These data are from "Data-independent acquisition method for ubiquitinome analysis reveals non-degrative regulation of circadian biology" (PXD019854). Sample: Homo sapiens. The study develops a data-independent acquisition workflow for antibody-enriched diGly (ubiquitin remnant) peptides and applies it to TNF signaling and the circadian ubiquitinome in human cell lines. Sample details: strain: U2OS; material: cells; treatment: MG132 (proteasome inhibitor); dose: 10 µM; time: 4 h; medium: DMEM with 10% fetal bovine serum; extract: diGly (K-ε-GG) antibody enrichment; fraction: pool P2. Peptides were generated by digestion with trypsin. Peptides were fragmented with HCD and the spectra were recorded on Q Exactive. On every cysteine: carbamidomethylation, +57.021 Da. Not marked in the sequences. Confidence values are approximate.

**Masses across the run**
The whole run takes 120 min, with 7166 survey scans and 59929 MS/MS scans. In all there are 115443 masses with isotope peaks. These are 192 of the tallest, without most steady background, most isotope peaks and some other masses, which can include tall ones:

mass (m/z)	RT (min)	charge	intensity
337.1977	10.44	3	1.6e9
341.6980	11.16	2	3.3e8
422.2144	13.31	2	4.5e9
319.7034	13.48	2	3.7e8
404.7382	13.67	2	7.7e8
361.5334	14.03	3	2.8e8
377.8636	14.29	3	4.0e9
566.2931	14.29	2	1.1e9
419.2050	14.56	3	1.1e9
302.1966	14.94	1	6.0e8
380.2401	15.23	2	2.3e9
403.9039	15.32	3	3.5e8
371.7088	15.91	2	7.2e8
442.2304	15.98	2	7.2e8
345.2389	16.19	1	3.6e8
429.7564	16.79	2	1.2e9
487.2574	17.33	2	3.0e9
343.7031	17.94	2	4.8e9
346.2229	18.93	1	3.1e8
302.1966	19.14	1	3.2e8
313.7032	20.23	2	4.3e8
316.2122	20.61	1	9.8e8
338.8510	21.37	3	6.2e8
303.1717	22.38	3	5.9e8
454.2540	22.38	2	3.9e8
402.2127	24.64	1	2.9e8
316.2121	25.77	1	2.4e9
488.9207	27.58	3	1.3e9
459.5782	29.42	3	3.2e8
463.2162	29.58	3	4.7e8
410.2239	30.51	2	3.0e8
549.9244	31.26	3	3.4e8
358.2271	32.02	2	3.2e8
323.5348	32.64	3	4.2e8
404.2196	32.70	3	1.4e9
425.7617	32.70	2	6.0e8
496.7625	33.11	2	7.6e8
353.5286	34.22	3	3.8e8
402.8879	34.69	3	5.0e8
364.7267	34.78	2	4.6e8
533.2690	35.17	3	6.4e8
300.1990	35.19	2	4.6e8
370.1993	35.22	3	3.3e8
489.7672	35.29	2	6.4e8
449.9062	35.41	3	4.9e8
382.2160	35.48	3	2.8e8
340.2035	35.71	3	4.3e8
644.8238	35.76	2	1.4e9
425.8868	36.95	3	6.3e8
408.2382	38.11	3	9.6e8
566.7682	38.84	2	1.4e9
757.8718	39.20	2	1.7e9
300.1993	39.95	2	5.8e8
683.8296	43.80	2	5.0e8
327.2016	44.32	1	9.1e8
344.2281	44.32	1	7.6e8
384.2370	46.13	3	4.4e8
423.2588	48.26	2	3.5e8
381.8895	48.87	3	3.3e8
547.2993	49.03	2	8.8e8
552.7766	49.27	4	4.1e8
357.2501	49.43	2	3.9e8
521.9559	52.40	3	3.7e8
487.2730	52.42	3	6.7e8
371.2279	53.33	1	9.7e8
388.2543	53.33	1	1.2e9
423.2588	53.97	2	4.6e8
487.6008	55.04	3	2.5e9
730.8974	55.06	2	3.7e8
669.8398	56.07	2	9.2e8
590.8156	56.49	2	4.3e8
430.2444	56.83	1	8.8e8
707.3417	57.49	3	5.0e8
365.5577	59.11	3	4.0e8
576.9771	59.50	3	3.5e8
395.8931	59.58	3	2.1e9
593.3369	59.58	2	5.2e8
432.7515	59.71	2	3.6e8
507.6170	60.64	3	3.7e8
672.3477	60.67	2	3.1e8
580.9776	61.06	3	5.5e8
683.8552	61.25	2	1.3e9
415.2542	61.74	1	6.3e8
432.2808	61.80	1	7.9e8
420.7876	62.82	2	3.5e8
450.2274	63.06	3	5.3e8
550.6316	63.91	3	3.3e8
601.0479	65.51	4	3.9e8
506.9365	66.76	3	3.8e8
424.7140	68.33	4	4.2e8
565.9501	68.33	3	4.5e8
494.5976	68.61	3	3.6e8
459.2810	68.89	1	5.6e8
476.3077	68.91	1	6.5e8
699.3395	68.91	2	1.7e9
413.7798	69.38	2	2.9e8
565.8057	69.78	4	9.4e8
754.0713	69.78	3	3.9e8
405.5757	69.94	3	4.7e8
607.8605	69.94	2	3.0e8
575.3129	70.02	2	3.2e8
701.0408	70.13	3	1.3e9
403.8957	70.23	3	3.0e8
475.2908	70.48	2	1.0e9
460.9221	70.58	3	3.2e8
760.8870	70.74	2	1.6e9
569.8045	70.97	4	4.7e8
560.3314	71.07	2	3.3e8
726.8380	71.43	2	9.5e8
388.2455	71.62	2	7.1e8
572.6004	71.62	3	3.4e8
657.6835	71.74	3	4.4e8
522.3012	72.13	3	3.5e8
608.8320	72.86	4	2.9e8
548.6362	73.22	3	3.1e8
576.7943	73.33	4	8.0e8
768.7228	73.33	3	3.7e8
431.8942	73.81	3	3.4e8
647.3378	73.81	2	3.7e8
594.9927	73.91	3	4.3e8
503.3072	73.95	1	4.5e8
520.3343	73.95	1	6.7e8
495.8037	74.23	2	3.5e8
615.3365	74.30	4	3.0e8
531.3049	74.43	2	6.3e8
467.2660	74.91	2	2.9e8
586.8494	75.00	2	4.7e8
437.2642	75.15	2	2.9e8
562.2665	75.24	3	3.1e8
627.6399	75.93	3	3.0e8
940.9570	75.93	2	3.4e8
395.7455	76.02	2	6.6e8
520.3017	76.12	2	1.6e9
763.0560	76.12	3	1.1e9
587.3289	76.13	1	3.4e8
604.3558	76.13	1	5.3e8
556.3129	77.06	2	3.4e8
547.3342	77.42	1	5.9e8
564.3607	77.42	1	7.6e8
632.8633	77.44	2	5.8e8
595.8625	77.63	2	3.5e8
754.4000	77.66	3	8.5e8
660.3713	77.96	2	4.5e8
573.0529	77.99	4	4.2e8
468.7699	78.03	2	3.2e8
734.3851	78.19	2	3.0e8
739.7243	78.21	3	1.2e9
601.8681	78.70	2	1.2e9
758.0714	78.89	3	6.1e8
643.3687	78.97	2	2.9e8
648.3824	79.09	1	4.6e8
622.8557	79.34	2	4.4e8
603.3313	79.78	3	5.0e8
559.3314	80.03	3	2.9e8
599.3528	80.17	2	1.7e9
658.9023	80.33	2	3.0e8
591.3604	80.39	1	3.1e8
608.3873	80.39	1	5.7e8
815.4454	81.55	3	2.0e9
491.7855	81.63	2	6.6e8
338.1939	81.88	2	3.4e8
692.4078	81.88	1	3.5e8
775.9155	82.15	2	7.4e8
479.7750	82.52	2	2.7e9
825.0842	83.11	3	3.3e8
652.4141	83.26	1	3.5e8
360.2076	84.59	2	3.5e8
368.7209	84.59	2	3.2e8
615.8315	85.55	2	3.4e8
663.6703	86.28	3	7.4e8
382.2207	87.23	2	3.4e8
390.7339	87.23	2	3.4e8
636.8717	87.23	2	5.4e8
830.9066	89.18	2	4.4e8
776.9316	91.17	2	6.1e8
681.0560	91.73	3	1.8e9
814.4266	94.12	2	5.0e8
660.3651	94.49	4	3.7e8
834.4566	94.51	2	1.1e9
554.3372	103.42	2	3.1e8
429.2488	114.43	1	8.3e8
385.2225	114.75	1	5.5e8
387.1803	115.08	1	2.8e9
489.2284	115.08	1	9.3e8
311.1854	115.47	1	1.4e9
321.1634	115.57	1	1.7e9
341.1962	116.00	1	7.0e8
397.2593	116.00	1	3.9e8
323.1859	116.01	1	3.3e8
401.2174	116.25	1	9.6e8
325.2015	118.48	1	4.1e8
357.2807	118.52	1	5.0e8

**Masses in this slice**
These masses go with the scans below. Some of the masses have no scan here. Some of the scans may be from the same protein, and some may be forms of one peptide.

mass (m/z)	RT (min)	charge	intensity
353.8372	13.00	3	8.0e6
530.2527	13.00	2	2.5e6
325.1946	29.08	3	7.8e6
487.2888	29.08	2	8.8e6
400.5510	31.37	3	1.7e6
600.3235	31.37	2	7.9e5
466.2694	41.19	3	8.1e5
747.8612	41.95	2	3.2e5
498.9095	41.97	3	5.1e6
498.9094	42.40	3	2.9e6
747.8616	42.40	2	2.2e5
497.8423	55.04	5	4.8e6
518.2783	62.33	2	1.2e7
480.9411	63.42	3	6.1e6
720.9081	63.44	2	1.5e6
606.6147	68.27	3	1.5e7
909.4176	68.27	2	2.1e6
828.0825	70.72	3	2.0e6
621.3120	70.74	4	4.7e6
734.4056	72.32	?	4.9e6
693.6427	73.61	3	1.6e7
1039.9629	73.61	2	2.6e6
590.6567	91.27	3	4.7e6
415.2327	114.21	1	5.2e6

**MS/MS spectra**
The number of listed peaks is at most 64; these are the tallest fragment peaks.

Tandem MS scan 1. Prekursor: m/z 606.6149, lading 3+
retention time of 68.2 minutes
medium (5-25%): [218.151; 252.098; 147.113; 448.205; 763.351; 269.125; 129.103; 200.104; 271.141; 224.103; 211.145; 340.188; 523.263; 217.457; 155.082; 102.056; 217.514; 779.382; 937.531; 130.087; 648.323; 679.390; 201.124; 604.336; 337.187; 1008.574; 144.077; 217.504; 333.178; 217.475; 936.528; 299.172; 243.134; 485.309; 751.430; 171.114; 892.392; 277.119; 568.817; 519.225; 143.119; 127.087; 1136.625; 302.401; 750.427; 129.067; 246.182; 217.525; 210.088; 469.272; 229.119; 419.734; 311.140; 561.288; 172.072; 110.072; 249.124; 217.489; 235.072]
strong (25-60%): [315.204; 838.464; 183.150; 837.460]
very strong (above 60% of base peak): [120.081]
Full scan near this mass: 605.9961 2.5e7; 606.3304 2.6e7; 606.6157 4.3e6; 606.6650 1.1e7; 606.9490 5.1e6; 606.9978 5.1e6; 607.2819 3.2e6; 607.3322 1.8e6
Possible peptides:
1) M[Oxidation]K[GG]ELFFEDSIDDAK	very strong
From: CCR4-NOT transcription complex subunit 8 (CNOT8, Q9UFF9)
Fragment annotation: imm F = 120.081, y2 = 218.151, y1 = 147.113, y4 = 448.205, y7 = 763.351, y1-H2O = 129.103, imm E = 102.056, b5 = 779.382, y1-NH3 = 130.087, y6 = 648.323, y2-NH3 = 201.124, y3 = 333.178, y8 = 892.392, b3 = 519.225, y5 = 561.288

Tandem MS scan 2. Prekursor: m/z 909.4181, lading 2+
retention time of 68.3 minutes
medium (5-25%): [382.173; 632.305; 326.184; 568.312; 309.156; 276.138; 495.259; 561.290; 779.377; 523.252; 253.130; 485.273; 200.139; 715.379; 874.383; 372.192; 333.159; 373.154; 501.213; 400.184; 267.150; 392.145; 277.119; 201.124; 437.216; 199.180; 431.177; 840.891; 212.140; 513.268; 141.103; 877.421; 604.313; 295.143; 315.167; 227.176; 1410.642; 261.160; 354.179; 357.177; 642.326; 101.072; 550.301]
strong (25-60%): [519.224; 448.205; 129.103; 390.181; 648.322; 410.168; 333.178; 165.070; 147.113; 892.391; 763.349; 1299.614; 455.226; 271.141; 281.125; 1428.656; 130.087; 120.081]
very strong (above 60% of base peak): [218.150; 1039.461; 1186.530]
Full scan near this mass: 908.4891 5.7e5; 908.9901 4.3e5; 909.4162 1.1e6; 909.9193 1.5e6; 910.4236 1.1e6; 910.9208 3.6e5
Same neutral mass as scan 1, in a different charge state and at about the same time. The peaks in common include scan 1's y1, y2, y3, y4, y5, y6, y7 and y8.
Possible peptides:
1) M[Oxidation]K[GG]ELFFEDSIDDAK	very strong
From: CCR4-NOT transcription complex subunit 8 (CNOT8, Q9UFF9)
Fragment annotation: y2 = 218.150, y9 = 1039.461, y10 = 1186.530, b3 = 519.224, y4 = 448.205, y1-H2O = 129.103, b2 = 390.181, y6 = 648.322, y3 = 333.178, y1 = 147.113, y8 = 892.391, y7 = 763.349, y11 = 1299.614, b3-CH4SO = 455.226, y12 = 1428.656, y1-NH3 = 130.087, imm F = 120.081, b4 = 632.305, b2-CH4SO = 326.184, b4-CH4SO = 568.312, y5 = 561.290, b5 = 779.377, K[GG]EL internal = 485.273, y2-H2O = 200.139, b5-CH4SO = 715.379, y8-H2O = 874.383, b2-NH3 = 373.154, b3-H2O = 501.213, FF-CO internal = 267.150, FED internal = 392.145, FE internal = 277.119, y2-NH3 = 201.124, y4-NH3 = 431.177, precursor-CH4SO 2+ = 877.421, a4 = 604.313, FF internal = 295.143, y3-H2O = 315.167, y12-H2O = 1410.642, LF internal = 261.160

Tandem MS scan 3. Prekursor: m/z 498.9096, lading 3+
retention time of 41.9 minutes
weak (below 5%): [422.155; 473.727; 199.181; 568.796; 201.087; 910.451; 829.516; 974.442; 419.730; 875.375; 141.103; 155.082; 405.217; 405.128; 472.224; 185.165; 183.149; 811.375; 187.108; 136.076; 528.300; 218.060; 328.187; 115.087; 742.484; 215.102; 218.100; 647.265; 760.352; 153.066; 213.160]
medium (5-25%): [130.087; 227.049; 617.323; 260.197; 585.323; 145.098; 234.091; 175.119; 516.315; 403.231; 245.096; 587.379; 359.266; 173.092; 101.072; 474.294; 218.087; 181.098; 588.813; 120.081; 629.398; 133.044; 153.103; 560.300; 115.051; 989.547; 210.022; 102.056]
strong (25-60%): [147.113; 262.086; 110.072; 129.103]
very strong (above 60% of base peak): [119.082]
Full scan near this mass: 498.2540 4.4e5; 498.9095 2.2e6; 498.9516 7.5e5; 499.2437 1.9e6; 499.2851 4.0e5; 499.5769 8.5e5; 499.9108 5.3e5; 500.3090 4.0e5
Possible peptides:
1) TCPM[Oxidation]CK[GG]LDVIK	very strong
From: E3 ubiquitin-protein ligase RNF149 (RNF149, Q8NC42)
Fragment annotation: y1 = 147.113, b2 = 262.086, y1-H2O = 129.103, y1-NH3 = 130.087, y9 2+ = 617.323, y2 = 260.197, y9-CH4SO 2+ = 585.323, a2 = 234.091, y5 = 587.379, y3 = 359.266, y4 = 474.294, imm C(cam) = 133.044, y7 = 989.547, y8 2+ = 568.796, y6 = 829.516, PM[Oxidation]CK[GG]LD internal = 875.375, CPM[Oxidation] internal = 405.128, LDV internal = 328.187, PM[Oxidation]CK[GG] internal = 647.265, PM[Oxidation]CK[GG]L internal = 760.352

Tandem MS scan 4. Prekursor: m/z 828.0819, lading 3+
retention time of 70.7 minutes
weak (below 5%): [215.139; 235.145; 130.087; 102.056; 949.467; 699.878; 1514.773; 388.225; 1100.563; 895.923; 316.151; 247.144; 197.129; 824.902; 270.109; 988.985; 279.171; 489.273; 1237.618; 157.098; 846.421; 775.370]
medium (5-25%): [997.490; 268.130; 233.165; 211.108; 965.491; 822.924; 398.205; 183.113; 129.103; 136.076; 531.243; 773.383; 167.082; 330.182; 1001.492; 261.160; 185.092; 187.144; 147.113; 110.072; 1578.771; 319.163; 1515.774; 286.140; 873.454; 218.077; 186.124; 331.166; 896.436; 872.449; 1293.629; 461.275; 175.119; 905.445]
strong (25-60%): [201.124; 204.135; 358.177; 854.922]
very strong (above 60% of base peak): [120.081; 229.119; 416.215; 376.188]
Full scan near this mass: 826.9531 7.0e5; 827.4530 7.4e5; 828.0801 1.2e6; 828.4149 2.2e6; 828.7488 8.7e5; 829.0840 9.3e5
Possible peptides:
1) EVFLPSTPGLGM[Oxidation]HVEVK[GG]DPDGK	very strong
From: Transmembrane emp24 domain-containing protein 4 (TMED4, Q7Z7H5)
Fragment annotation: imm F = 120.081, b2 = 229.119, y4 = 416.215, b3 = 376.188, a2 = 201.124, y2 = 204.135, b3-H2O = 358.177, y15 2+ = 854.922, y18 2+ = 997.490, PST-H2O internal = 268.130, FL-CO internal = 233.165, b2-H2O = 211.108, y18-CH4SO 2+ = 965.491, y15-CH4SO 2+ = 822.924, y4-H2O = 398.205, y1-H2O = 129.103, y5 = 531.243, y6 = 773.383, PS-H2O internal = 167.082, y8 = 1001.492, FL internal = 261.160, PS internal = 185.092, y1 = 147.113, imm H = 110.072, y3 = 319.163, PST internal = 286.140, y7 13C = 873.454, y2-H2O = 186.124, y16-H2O 2+ = 896.436, y7 = 872.449, a4 = 461.275, y16 2+ = 905.445, y1-NH3 = 130.087, a1 = 102.056, y9 = 1100.563, VF internal = 247.144, PDG internal = 270.109, y18-NH3 2+ = 988.985, b4 = 489.273, y10 = 1237.618, PS-CO internal = 157.098

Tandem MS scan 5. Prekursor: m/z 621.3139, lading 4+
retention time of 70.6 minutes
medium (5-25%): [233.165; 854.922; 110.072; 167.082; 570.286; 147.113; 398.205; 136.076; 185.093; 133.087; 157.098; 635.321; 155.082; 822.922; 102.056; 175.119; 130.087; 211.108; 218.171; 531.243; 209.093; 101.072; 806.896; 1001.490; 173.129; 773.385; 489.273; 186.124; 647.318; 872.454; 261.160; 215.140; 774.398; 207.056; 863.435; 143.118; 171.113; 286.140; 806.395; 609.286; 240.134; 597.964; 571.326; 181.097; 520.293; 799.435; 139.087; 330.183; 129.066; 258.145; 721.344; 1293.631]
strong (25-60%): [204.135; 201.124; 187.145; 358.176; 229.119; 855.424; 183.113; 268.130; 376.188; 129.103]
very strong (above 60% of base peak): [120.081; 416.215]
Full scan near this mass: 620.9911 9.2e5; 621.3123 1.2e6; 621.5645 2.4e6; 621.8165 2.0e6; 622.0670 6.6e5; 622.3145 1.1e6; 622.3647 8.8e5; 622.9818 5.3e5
The same neutral mass as scan 4, in a different charge state and at about the same time. Recurring here: that scan's y1, y2, y4, y5, y6, y7, y8 and y15 2+.
Possible peptides:
1) EVFLPSTPGLGM[Oxidation]HVEVK[GG]DPDGK	very strong
From: Transmembrane emp24 domain-containing protein 4 (TMED4, Q7Z7H5)
Fragment annotation: imm F = 120.081, y4 = 416.215, y2 = 204.135, a2 = 201.124, b3-H2O = 358.176, b2 = 229.119, y15 2+ 13C = 855.424, PST-H2O internal = 268.130, b3 = 376.188, y1-H2O = 129.103, FL-CO internal = 233.165, y15 2+ = 854.922, imm H = 110.072, PS-H2O internal = 167.082, y15 3+ = 570.286, y1 = 147.113, y4-H2O = 398.205, PS internal = 185.093, PS-CO internal = 157.098, PG internal = 155.082, y15-CH4SO 2+ = 822.922, a1 = 102.056, y1-NH3 = 130.087, b2-H2O = 211.108, y5 = 531.243, y14 2+ 13C = 806.896, y8 = 1001.490, y6 = 773.385, b4 = 489.273, y2-H2O = 186.124, y7 = 872.454, FL internal = 261.160, b7 = 774.398, GL-CO internal = 143.118, GL internal = 171.113, PST internal = 286.140, y14 2+ = 806.395, PGLGM[Oxidation]H internal = 609.286, y12 2+ = 721.344

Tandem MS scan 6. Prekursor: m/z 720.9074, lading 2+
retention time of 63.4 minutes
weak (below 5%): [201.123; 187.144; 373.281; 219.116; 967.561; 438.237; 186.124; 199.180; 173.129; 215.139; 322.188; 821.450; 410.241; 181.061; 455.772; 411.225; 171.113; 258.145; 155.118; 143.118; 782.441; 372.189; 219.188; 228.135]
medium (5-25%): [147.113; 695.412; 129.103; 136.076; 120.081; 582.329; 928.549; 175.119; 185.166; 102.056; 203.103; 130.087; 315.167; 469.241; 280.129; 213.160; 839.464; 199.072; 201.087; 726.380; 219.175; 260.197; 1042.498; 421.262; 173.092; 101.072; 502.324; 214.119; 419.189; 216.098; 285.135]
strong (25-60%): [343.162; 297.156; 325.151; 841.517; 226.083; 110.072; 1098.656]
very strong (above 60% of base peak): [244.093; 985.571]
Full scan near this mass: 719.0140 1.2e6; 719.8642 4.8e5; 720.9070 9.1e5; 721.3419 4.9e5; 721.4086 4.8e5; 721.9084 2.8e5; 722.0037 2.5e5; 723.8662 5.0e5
Possible peptides:
1) ENVLGSPK[GG]ELLK	very strong
From: CMP-sialic acid transporter (SLC35A1, P78382)
Fragment annotation: b2 = 244.093, y8 = 985.571, b3 = 343.162, b3-H2O = 325.151, y6 = 841.517, b2-H2O = 226.083, y9 = 1098.656, y1 = 147.113, PK[GG]ELL internal = 695.412, y1-H2O = 129.103, PK[GG]EL internal = 582.329, y7 = 928.549, VL-CO internal = 185.166, a1 = 102.056, y1-NH3 = 130.087, a3 = 315.167, PK[GG]E internal = 469.241, VL internal = 213.160, y2 = 260.197, y6 2+ = 421.262, y4 = 502.324, NV internal = 214.119, a2 = 216.098, y3 = 373.281, y8-H2O = 967.561, b4-H2O = 438.237, NV-CO internal = 186.124, y7-H2O 2+ = 455.772, LG internal = 171.113, LGS internal = 258.145, LG-CO internal = 143.118, K[GG]E internal = 372.189

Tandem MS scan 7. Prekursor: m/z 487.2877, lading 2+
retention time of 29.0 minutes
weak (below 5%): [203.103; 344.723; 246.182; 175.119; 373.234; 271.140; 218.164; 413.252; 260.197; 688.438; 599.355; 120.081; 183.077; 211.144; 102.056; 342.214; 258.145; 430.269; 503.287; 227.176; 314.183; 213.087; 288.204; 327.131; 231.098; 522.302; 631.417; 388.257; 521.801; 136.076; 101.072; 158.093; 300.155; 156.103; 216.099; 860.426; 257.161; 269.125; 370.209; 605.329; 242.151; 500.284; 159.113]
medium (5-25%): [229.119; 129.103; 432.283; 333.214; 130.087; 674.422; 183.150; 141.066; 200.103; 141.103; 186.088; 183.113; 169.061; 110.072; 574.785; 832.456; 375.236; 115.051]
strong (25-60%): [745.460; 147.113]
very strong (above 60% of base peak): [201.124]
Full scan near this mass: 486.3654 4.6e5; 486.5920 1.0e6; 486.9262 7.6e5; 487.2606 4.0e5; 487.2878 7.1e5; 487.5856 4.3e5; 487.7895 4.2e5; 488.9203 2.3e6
Possible peptides:
1) DLAK[GG]VSVK	strong
From: Something about silencing protein 10 (UTP3, Q9NQZ2)
Fragment annotation: a2 = 201.124, y6 = 745.460, y1 = 147.113, b2 = 229.119, y1-H2O = 129.103, y4 = 432.283, y3 = 333.214, y1-NH3 = 130.087, y5 = 674.422, y2 = 246.182, y6 2+ = 373.234, AK[GG]V internal = 413.252, K[GG]V internal = 342.214, AK[GG] internal = 314.183, b3 = 300.155, AK[GG]VS internal = 500.284

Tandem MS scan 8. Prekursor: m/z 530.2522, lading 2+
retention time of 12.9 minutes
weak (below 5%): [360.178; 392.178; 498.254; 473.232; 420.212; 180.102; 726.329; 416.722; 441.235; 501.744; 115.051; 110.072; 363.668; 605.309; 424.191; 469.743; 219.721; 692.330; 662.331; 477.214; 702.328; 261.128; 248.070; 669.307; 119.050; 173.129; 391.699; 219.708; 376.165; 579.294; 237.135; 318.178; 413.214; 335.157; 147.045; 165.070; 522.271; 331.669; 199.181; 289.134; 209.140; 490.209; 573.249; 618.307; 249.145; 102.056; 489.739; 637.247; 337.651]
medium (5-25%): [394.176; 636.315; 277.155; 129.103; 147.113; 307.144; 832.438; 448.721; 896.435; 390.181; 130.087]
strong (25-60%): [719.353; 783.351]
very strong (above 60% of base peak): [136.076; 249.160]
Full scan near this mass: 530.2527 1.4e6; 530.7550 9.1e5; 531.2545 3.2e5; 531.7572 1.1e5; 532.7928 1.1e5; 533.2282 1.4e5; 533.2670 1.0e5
Possible peptides:
1) YLM[Oxidation]K[GG]SCK	very strong
From: CCR4-NOT transcription complex subunit 8 (CNOT8, Q9UFF9) (or a close relative)
Fragment annotation: imm Y = 136.076, a2 = 249.160, y5-CH4SO = 719.353, y5 = 783.351, y3 = 394.176, y4 = 636.315, b2 = 277.155, y1-H2O = 129.103, y1 = 147.113, y2 = 307.144, y6-CH4SO = 832.438, y6 2+ = 448.721, y6 = 896.435, M[Oxidation]K[GG] internal = 390.181, y1-NH3 = 130.087, y5-CH4SO 2+ = 360.178, y5 2+ = 392.178, precursor-CH4SO 2+ = 498.254, y6-CH4SO 2+ = 416.722, b3 = 424.191, M[Oxidation]K[GG]S internal = 477.214, LM[Oxidation] internal = 261.128, SC internal = 248.070, y3-H2O = 376.165, y2-H2O = 289.134, K[GG]SC internal = 490.209, y4-H2O = 618.307, M[Oxidation]K[GG]SC internal = 637.247

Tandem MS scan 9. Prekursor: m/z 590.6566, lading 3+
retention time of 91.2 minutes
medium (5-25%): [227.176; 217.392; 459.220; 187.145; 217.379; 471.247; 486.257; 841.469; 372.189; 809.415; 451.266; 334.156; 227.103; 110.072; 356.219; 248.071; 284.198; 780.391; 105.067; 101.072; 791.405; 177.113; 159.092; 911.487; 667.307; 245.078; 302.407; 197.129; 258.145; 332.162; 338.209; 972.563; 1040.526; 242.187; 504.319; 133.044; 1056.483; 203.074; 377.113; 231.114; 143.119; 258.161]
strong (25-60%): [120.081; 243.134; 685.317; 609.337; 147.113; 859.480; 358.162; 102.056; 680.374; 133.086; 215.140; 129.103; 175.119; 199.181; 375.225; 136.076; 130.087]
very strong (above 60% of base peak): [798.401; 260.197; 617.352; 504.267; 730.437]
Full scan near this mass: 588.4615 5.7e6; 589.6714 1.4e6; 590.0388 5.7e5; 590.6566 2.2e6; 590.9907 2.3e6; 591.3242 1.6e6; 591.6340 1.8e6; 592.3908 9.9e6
Possible peptides:
1) K[GG]ESPELLELIEDLK	very strong
From: Something about silencing protein 10 (UTP3, Q9NQZ2)
Fragment annotation: b6 = 798.401, y2 = 260.197, y5 = 617.352, y4 = 504.267, y6 = 730.437, EL internal = 243.134, b5 = 685.317, y1 = 147.113, y7 = 859.480, IED internal = 358.162, imm E = 102.056, EL-CO internal = 215.140, y1-H2O = 129.103, LL-CO internal = 199.181, y3 = 375.225, y1-NH3 = 130.087, LL internal = 227.176, b3 = 459.220, LIED internal = 471.247, y4-H2O = 486.257, y7-H2O = 841.469, b2 = 372.189, b5-H2O 2+ = 334.156, PE internal = 227.103, ELL internal = 356.219, b6-H2O = 780.391, b7 = 911.487, b5-H2O = 667.307, ED internal = 245.078, ELL-H2O internal = 338.209, y8 = 972.563, b8 = 1040.526, y2-H2O = 242.187

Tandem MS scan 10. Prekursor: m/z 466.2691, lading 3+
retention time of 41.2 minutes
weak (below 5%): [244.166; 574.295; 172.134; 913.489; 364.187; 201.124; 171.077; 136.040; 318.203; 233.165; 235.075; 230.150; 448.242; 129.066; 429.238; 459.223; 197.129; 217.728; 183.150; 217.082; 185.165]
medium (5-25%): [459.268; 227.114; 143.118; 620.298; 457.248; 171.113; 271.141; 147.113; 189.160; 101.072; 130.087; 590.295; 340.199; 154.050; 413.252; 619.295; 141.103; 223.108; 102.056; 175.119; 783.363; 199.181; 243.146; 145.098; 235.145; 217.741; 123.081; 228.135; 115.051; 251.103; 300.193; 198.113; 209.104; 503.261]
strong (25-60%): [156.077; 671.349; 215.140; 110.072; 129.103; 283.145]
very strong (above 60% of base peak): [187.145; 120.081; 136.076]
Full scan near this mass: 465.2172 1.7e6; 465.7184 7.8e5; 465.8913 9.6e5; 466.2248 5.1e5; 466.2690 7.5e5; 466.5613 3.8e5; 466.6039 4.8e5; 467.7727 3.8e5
Possible peptides:
1) TLVAVK[GG]PDGVQR	very strong
From: Nucleoside diphosphate kinase, mitochondrial (NME4, O00746)
Fragment annotation: a2 = 187.145, y6 = 671.349, b2 = 215.140, y4 = 459.268, y7 2+ = 457.248, imm Q = 101.072, AVK[GG] internal = 413.252, y1 = 175.119, y5 = 574.295, y7 = 913.489, y7-H2O 2+ = 448.242, b2-H2O = 197.129

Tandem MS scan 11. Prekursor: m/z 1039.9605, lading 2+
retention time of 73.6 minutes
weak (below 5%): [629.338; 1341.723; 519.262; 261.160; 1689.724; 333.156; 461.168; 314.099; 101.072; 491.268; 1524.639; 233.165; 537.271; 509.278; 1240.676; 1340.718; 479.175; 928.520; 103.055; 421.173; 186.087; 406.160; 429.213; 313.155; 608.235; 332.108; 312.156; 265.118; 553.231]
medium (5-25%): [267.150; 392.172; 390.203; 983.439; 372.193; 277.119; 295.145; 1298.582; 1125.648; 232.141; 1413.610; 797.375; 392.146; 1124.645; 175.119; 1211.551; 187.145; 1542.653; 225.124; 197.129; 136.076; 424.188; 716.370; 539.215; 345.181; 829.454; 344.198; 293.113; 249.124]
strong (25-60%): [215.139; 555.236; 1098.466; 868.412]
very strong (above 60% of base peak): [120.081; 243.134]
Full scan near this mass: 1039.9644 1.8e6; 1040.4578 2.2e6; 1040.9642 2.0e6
Possible peptides:
1) ELFFEDSIDDAK[GG]YCGR	very strong
From: CCR4-NOT transcription complex subunit 8 (CNOT8, Q9UFF9)
Fragment annotation: imm F = 120.081, b2 = 243.134, a2 = 215.139, y4 = 555.236, y8 = 1098.466, y6 = 868.412, FF-CO internal = 267.150, y3 = 392.172, b3 = 390.203, y7 = 983.439, b3-H2O = 372.193, FE internal = 277.119, FF internal = 295.145, y10 = 1298.582, y2 = 232.141, y11 = 1413.610, y5 = 797.375, FED internal = 392.146, y1 = 175.119, y9 = 1211.551, y12 = 1542.653, b2-H2O = 225.124, imm Y = 136.076, FFE internal = 424.188, FFED internal = 539.215, FE-CO internal = 249.124, b4-H2O = 519.262, LF internal = 261.160, y13 = 1689.724, EDS-H2O internal = 314.099, y12-H2O = 1524.639, LF-CO internal = 233.165, b4 = 537.271, a4 = 509.278, FEDS internal = 479.175, DAK[GG] internal = 429.213, EDS internal = 332.108

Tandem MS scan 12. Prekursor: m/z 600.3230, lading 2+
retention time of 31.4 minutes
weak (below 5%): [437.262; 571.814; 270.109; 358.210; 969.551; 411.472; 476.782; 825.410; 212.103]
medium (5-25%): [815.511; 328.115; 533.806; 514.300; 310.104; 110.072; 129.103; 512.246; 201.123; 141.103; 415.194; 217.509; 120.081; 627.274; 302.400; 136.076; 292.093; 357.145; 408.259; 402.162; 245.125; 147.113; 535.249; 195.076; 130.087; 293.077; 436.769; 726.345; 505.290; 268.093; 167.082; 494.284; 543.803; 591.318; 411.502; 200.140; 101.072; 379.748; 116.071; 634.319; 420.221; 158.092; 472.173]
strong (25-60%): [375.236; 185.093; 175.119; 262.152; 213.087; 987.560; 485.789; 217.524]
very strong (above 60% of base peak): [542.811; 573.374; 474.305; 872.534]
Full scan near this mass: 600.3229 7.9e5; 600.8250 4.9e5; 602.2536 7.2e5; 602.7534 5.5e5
Possible peptides:
1) DPDGK[GG]VVLSR	very strong
From: Transmembrane emp24 domain-containing protein 4 (TMED4, Q7Z7H5)
Fragment annotation: y9 2+ = 542.811, y5 = 573.374, y4 = 474.305, y7 = 872.534, y3 = 375.236, a2 = 185.093, y1 = 175.119, y2 = 262.152, b2 = 213.087, y8 = 987.560, y6 = 815.511, b3 = 328.115, y9-H2O 2+ = 533.806, b3-H2O = 310.104, PDGK[GG] internal = 512.246, LS internal = 201.123, DGK[GG] internal = 415.194, b5 = 627.274, y6 2+ = 408.259, y2-NH3 = 245.125, b2-H2O = 195.076, y7 2+ = 436.769, b6 = 726.345, y8 2+ = 494.284, precursor-H2O 2+ = 591.318, y1-NH3 = 158.092, PDG internal = 270.109, y3-NH3 = 358.210, y8-H2O = 969.551, b7 = 825.410

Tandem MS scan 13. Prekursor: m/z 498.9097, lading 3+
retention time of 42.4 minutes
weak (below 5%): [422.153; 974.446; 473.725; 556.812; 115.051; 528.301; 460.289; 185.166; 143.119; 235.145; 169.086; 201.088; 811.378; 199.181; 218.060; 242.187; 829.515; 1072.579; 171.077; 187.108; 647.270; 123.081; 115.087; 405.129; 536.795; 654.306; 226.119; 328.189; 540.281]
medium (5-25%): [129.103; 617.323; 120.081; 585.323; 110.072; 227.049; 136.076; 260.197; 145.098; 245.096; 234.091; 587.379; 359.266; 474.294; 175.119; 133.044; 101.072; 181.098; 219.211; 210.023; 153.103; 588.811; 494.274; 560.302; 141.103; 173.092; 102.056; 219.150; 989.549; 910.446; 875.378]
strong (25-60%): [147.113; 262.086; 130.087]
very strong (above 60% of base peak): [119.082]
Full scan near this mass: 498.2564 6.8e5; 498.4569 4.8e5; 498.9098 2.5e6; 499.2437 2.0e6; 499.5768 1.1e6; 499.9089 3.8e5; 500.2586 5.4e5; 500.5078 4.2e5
The same precursor as scan 3. The peaks in common include that scan's y1, y2, y3, y4, y5, y6, y7 and y9 2+.
Possible peptides:
1) TCPM[Oxidation]CK[GG]LDVIK	very strong
From: E3 ubiquitin-protein ligase RNF149 (RNF149, Q8NC42)
Fragment annotation: y1 = 147.113, b2 = 262.086, y1-NH3 = 130.087, y1-H2O = 129.103, y9 2+ = 617.323, y9-CH4SO 2+ = 585.323, y2 = 260.197, a2 = 234.091, y5 = 587.379, y3 = 359.266, y4 = 474.294, imm C(cam) = 133.044, y7 = 989.549, PM[Oxidation]CK[GG]LD internal = 875.378, y2-H2O = 242.187, y6 = 829.515, y8-CH4SO = 1072.579, PM[Oxidation]CK[GG] internal = 647.270, CPM[Oxidation] internal = 405.129, LDV internal = 328.189

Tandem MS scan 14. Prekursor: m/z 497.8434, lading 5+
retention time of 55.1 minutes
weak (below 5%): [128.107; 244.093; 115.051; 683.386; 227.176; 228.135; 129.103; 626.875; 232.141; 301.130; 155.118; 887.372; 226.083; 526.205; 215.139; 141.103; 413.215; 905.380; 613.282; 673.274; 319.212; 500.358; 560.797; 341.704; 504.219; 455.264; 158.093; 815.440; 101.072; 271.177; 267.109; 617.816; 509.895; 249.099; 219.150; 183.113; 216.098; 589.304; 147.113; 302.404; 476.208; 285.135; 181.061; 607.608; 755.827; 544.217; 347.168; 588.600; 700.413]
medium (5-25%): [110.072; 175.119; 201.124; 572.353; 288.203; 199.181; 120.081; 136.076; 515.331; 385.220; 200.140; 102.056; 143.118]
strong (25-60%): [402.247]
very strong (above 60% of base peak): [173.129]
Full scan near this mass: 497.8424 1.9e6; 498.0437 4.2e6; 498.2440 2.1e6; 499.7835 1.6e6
Possible peptides:
1) SLENYHFVDEHGK[GG]DQGINIR	strong
From: Clathrin interactor 1 (CLINT1, Q14677)
Fragment annotation: a2 = 173.129, y3 = 402.247, imm H = 110.072, y1 = 175.119, b2 = 201.124, y5 = 572.353, y2 = 288.203, imm F = 120.081, imm Y = 136.076, y4 = 515.331, y3-NH3 = 385.220, IN-CO internal = 200.140, imm E = 102.056, EN internal = 244.093, y6-NH3 = 683.386, IN internal = 228.135, YH internal = 301.130, EN-H2O internal = 226.083, QGIN internal = 413.215, y1-NH3 = 158.093, y7 = 815.440, imm Q = 101.072, y2-NH3 = 271.177, EH internal = 267.109, y10-NH3 2+ = 617.816, EH-H2O internal = 249.099, b2-H2O = 183.113, EN-CO internal = 216.098, HF internal = 285.135, ENYH internal = 544.217, y6 = 700.413

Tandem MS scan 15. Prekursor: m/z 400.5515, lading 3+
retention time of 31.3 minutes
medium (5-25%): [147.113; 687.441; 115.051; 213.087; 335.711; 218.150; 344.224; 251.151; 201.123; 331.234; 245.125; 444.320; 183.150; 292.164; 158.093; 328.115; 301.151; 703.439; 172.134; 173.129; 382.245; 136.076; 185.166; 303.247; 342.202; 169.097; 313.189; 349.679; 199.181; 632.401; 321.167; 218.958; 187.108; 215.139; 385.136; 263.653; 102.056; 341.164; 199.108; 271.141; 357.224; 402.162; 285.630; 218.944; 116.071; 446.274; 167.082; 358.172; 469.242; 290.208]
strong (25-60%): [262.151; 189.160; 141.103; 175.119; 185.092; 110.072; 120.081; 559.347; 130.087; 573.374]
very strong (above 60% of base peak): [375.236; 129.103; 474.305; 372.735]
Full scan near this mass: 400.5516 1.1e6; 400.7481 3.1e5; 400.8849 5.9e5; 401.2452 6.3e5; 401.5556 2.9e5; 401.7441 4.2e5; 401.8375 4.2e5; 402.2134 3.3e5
The same neutral mass as scan 12, at another charge and at about the same time. Recurring here: scan 12's b2, b3, y1, y2, y3, y4 and y5.
Possible peptides:
1) DPDGK[GG]VVLSR	very strong
From: Transmembrane emp24 domain-containing protein 4 (TMED4, Q7Z7H5)
Fragment annotation: y3 = 375.236, y4 = 474.305, y2 = 262.151, y1 = 175.119, a2 = 185.092, y5 = 573.374, b2 = 213.087, y2-NH3 = 245.125, y1-NH3 = 158.093, b3 = 328.115, b4 = 385.136, y3-H2O = 357.224

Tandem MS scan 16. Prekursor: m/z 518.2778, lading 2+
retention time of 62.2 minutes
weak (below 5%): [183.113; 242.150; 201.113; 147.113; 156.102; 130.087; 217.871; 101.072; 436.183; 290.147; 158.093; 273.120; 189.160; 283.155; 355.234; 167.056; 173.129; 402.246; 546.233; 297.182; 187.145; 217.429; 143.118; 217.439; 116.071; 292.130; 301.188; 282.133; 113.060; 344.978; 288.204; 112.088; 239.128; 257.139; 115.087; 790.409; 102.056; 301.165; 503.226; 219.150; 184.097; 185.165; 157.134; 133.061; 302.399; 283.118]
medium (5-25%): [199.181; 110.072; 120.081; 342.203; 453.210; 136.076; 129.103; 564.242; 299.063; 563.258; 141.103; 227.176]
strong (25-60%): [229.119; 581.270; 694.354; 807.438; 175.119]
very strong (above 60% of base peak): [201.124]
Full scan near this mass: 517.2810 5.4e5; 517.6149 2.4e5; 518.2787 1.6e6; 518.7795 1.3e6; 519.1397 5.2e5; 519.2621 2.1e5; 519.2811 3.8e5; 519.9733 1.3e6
Possible peptides:
1) DILIQYDR	strong
From: Small ribosomal subunit protein uS9 (RPS16, P62249)
Fragment annotation: a2 = 201.124, b2 = 229.119, y4 = 581.270, y5 = 694.354, y6 = 807.438, y1 = 175.119, IL-CO internal = 199.181, b3 = 342.203, y3 = 453.210, imm Y = 136.076, y4-NH3 = 564.242, y4-H2O = 563.258, IL internal = 227.176, IQ internal = 242.150, imm Q = 101.072, y3-NH3 = 436.183, y2 = 290.147, y1-NH3 = 158.093, y2-NH3 = 273.120, LIQ internal = 355.234, QY internal = 292.130, y4-H2O 2+ = 282.133, imm R-NH3 = 112.088, y6-NH3 = 790.409

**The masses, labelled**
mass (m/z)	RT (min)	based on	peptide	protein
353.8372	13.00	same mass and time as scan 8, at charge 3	YLM[Oxidation]K[GG]SCK	CNOT8 (or a close relative)
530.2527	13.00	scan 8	YLM[Oxidation]K[GG]SCK	CNOT8 (or a close relative)
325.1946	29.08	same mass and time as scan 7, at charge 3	DLAK[GG]VSVK	UTP3
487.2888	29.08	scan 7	DLAK[GG]VSVK	UTP3
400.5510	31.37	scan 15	DPDGK[GG]VVLSR	TMED4
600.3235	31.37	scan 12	DPDGK[GG]VVLSR	TMED4
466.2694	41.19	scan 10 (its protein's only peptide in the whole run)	TLVAVK[GG]PDGVQR	NME4 (rests on one peptide)
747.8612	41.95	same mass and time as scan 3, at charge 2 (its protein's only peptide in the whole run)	TCPM[Oxidation]CK[GG]LDVIK	RNF149 (rests on one peptide)
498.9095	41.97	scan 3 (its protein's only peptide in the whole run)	TCPM[Oxidation]CK[GG]LDVIK	RNF149 (rests on one peptide)
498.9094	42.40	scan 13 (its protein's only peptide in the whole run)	TCPM[Oxidation]CK[GG]LDVIK	RNF149 (rests on one peptide)
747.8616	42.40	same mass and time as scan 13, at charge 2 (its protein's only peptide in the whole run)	TCPM[Oxidation]CK[GG]LDVIK	RNF149 (rests on one peptide)
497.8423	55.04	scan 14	SLENYHFVDEHGK[GG]DQGINIR	CLINT1
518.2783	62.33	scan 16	DILIQYDR	RPS16
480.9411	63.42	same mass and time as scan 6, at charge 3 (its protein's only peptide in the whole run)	ENVLGSPK[GG]ELLK	SLC35A1 (rests on one peptide)
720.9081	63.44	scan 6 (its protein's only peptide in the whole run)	ENVLGSPK[GG]ELLK	SLC35A1 (rests on one peptide)
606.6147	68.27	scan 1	M[Oxidation]K[GG]ELFFEDSIDDAK	CNOT8
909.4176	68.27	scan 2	M[Oxidation]K[GG]ELFFEDSIDDAK	CNOT8
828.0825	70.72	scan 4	EVFLPSTPGLGM[Oxidation]HVEVK[GG]DPDGK	TMED4
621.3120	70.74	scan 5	EVFLPSTPGLGM[Oxidation]HVEVK[GG]DPDGK	TMED4
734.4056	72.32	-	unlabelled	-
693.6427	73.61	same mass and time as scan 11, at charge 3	ELFFEDSIDDAK[GG]YCGR	CNOT8
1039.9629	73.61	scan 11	ELFFEDSIDDAK[GG]YCGR	CNOT8
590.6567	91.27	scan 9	K[GG]ESPELLELIEDLK	UTP3
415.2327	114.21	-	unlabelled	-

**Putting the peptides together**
- Scans 1, 2, 8 and 11: 3 peptides of CCR4-NOT transcription complex subunit 8 (CNOT8, Q9UFF9). These scans cover residues 197-203 and 241-258 of its 292 residues. 1 of the peptides could also come from a close relative.
- Scans 4, 5, 12 and 15: 2 peptides of Transmembrane emp24 domain-containing protein 4 (TMED4, Q7Z7H5). These scans cover residues 66-92 of its 227 residues.
- Scans 7 and 9: 2 peptides of Something about silencing protein 10 (UTP3, Q9NQZ2). These scans cover residues 206-213 and 221-234 of its 479 residues.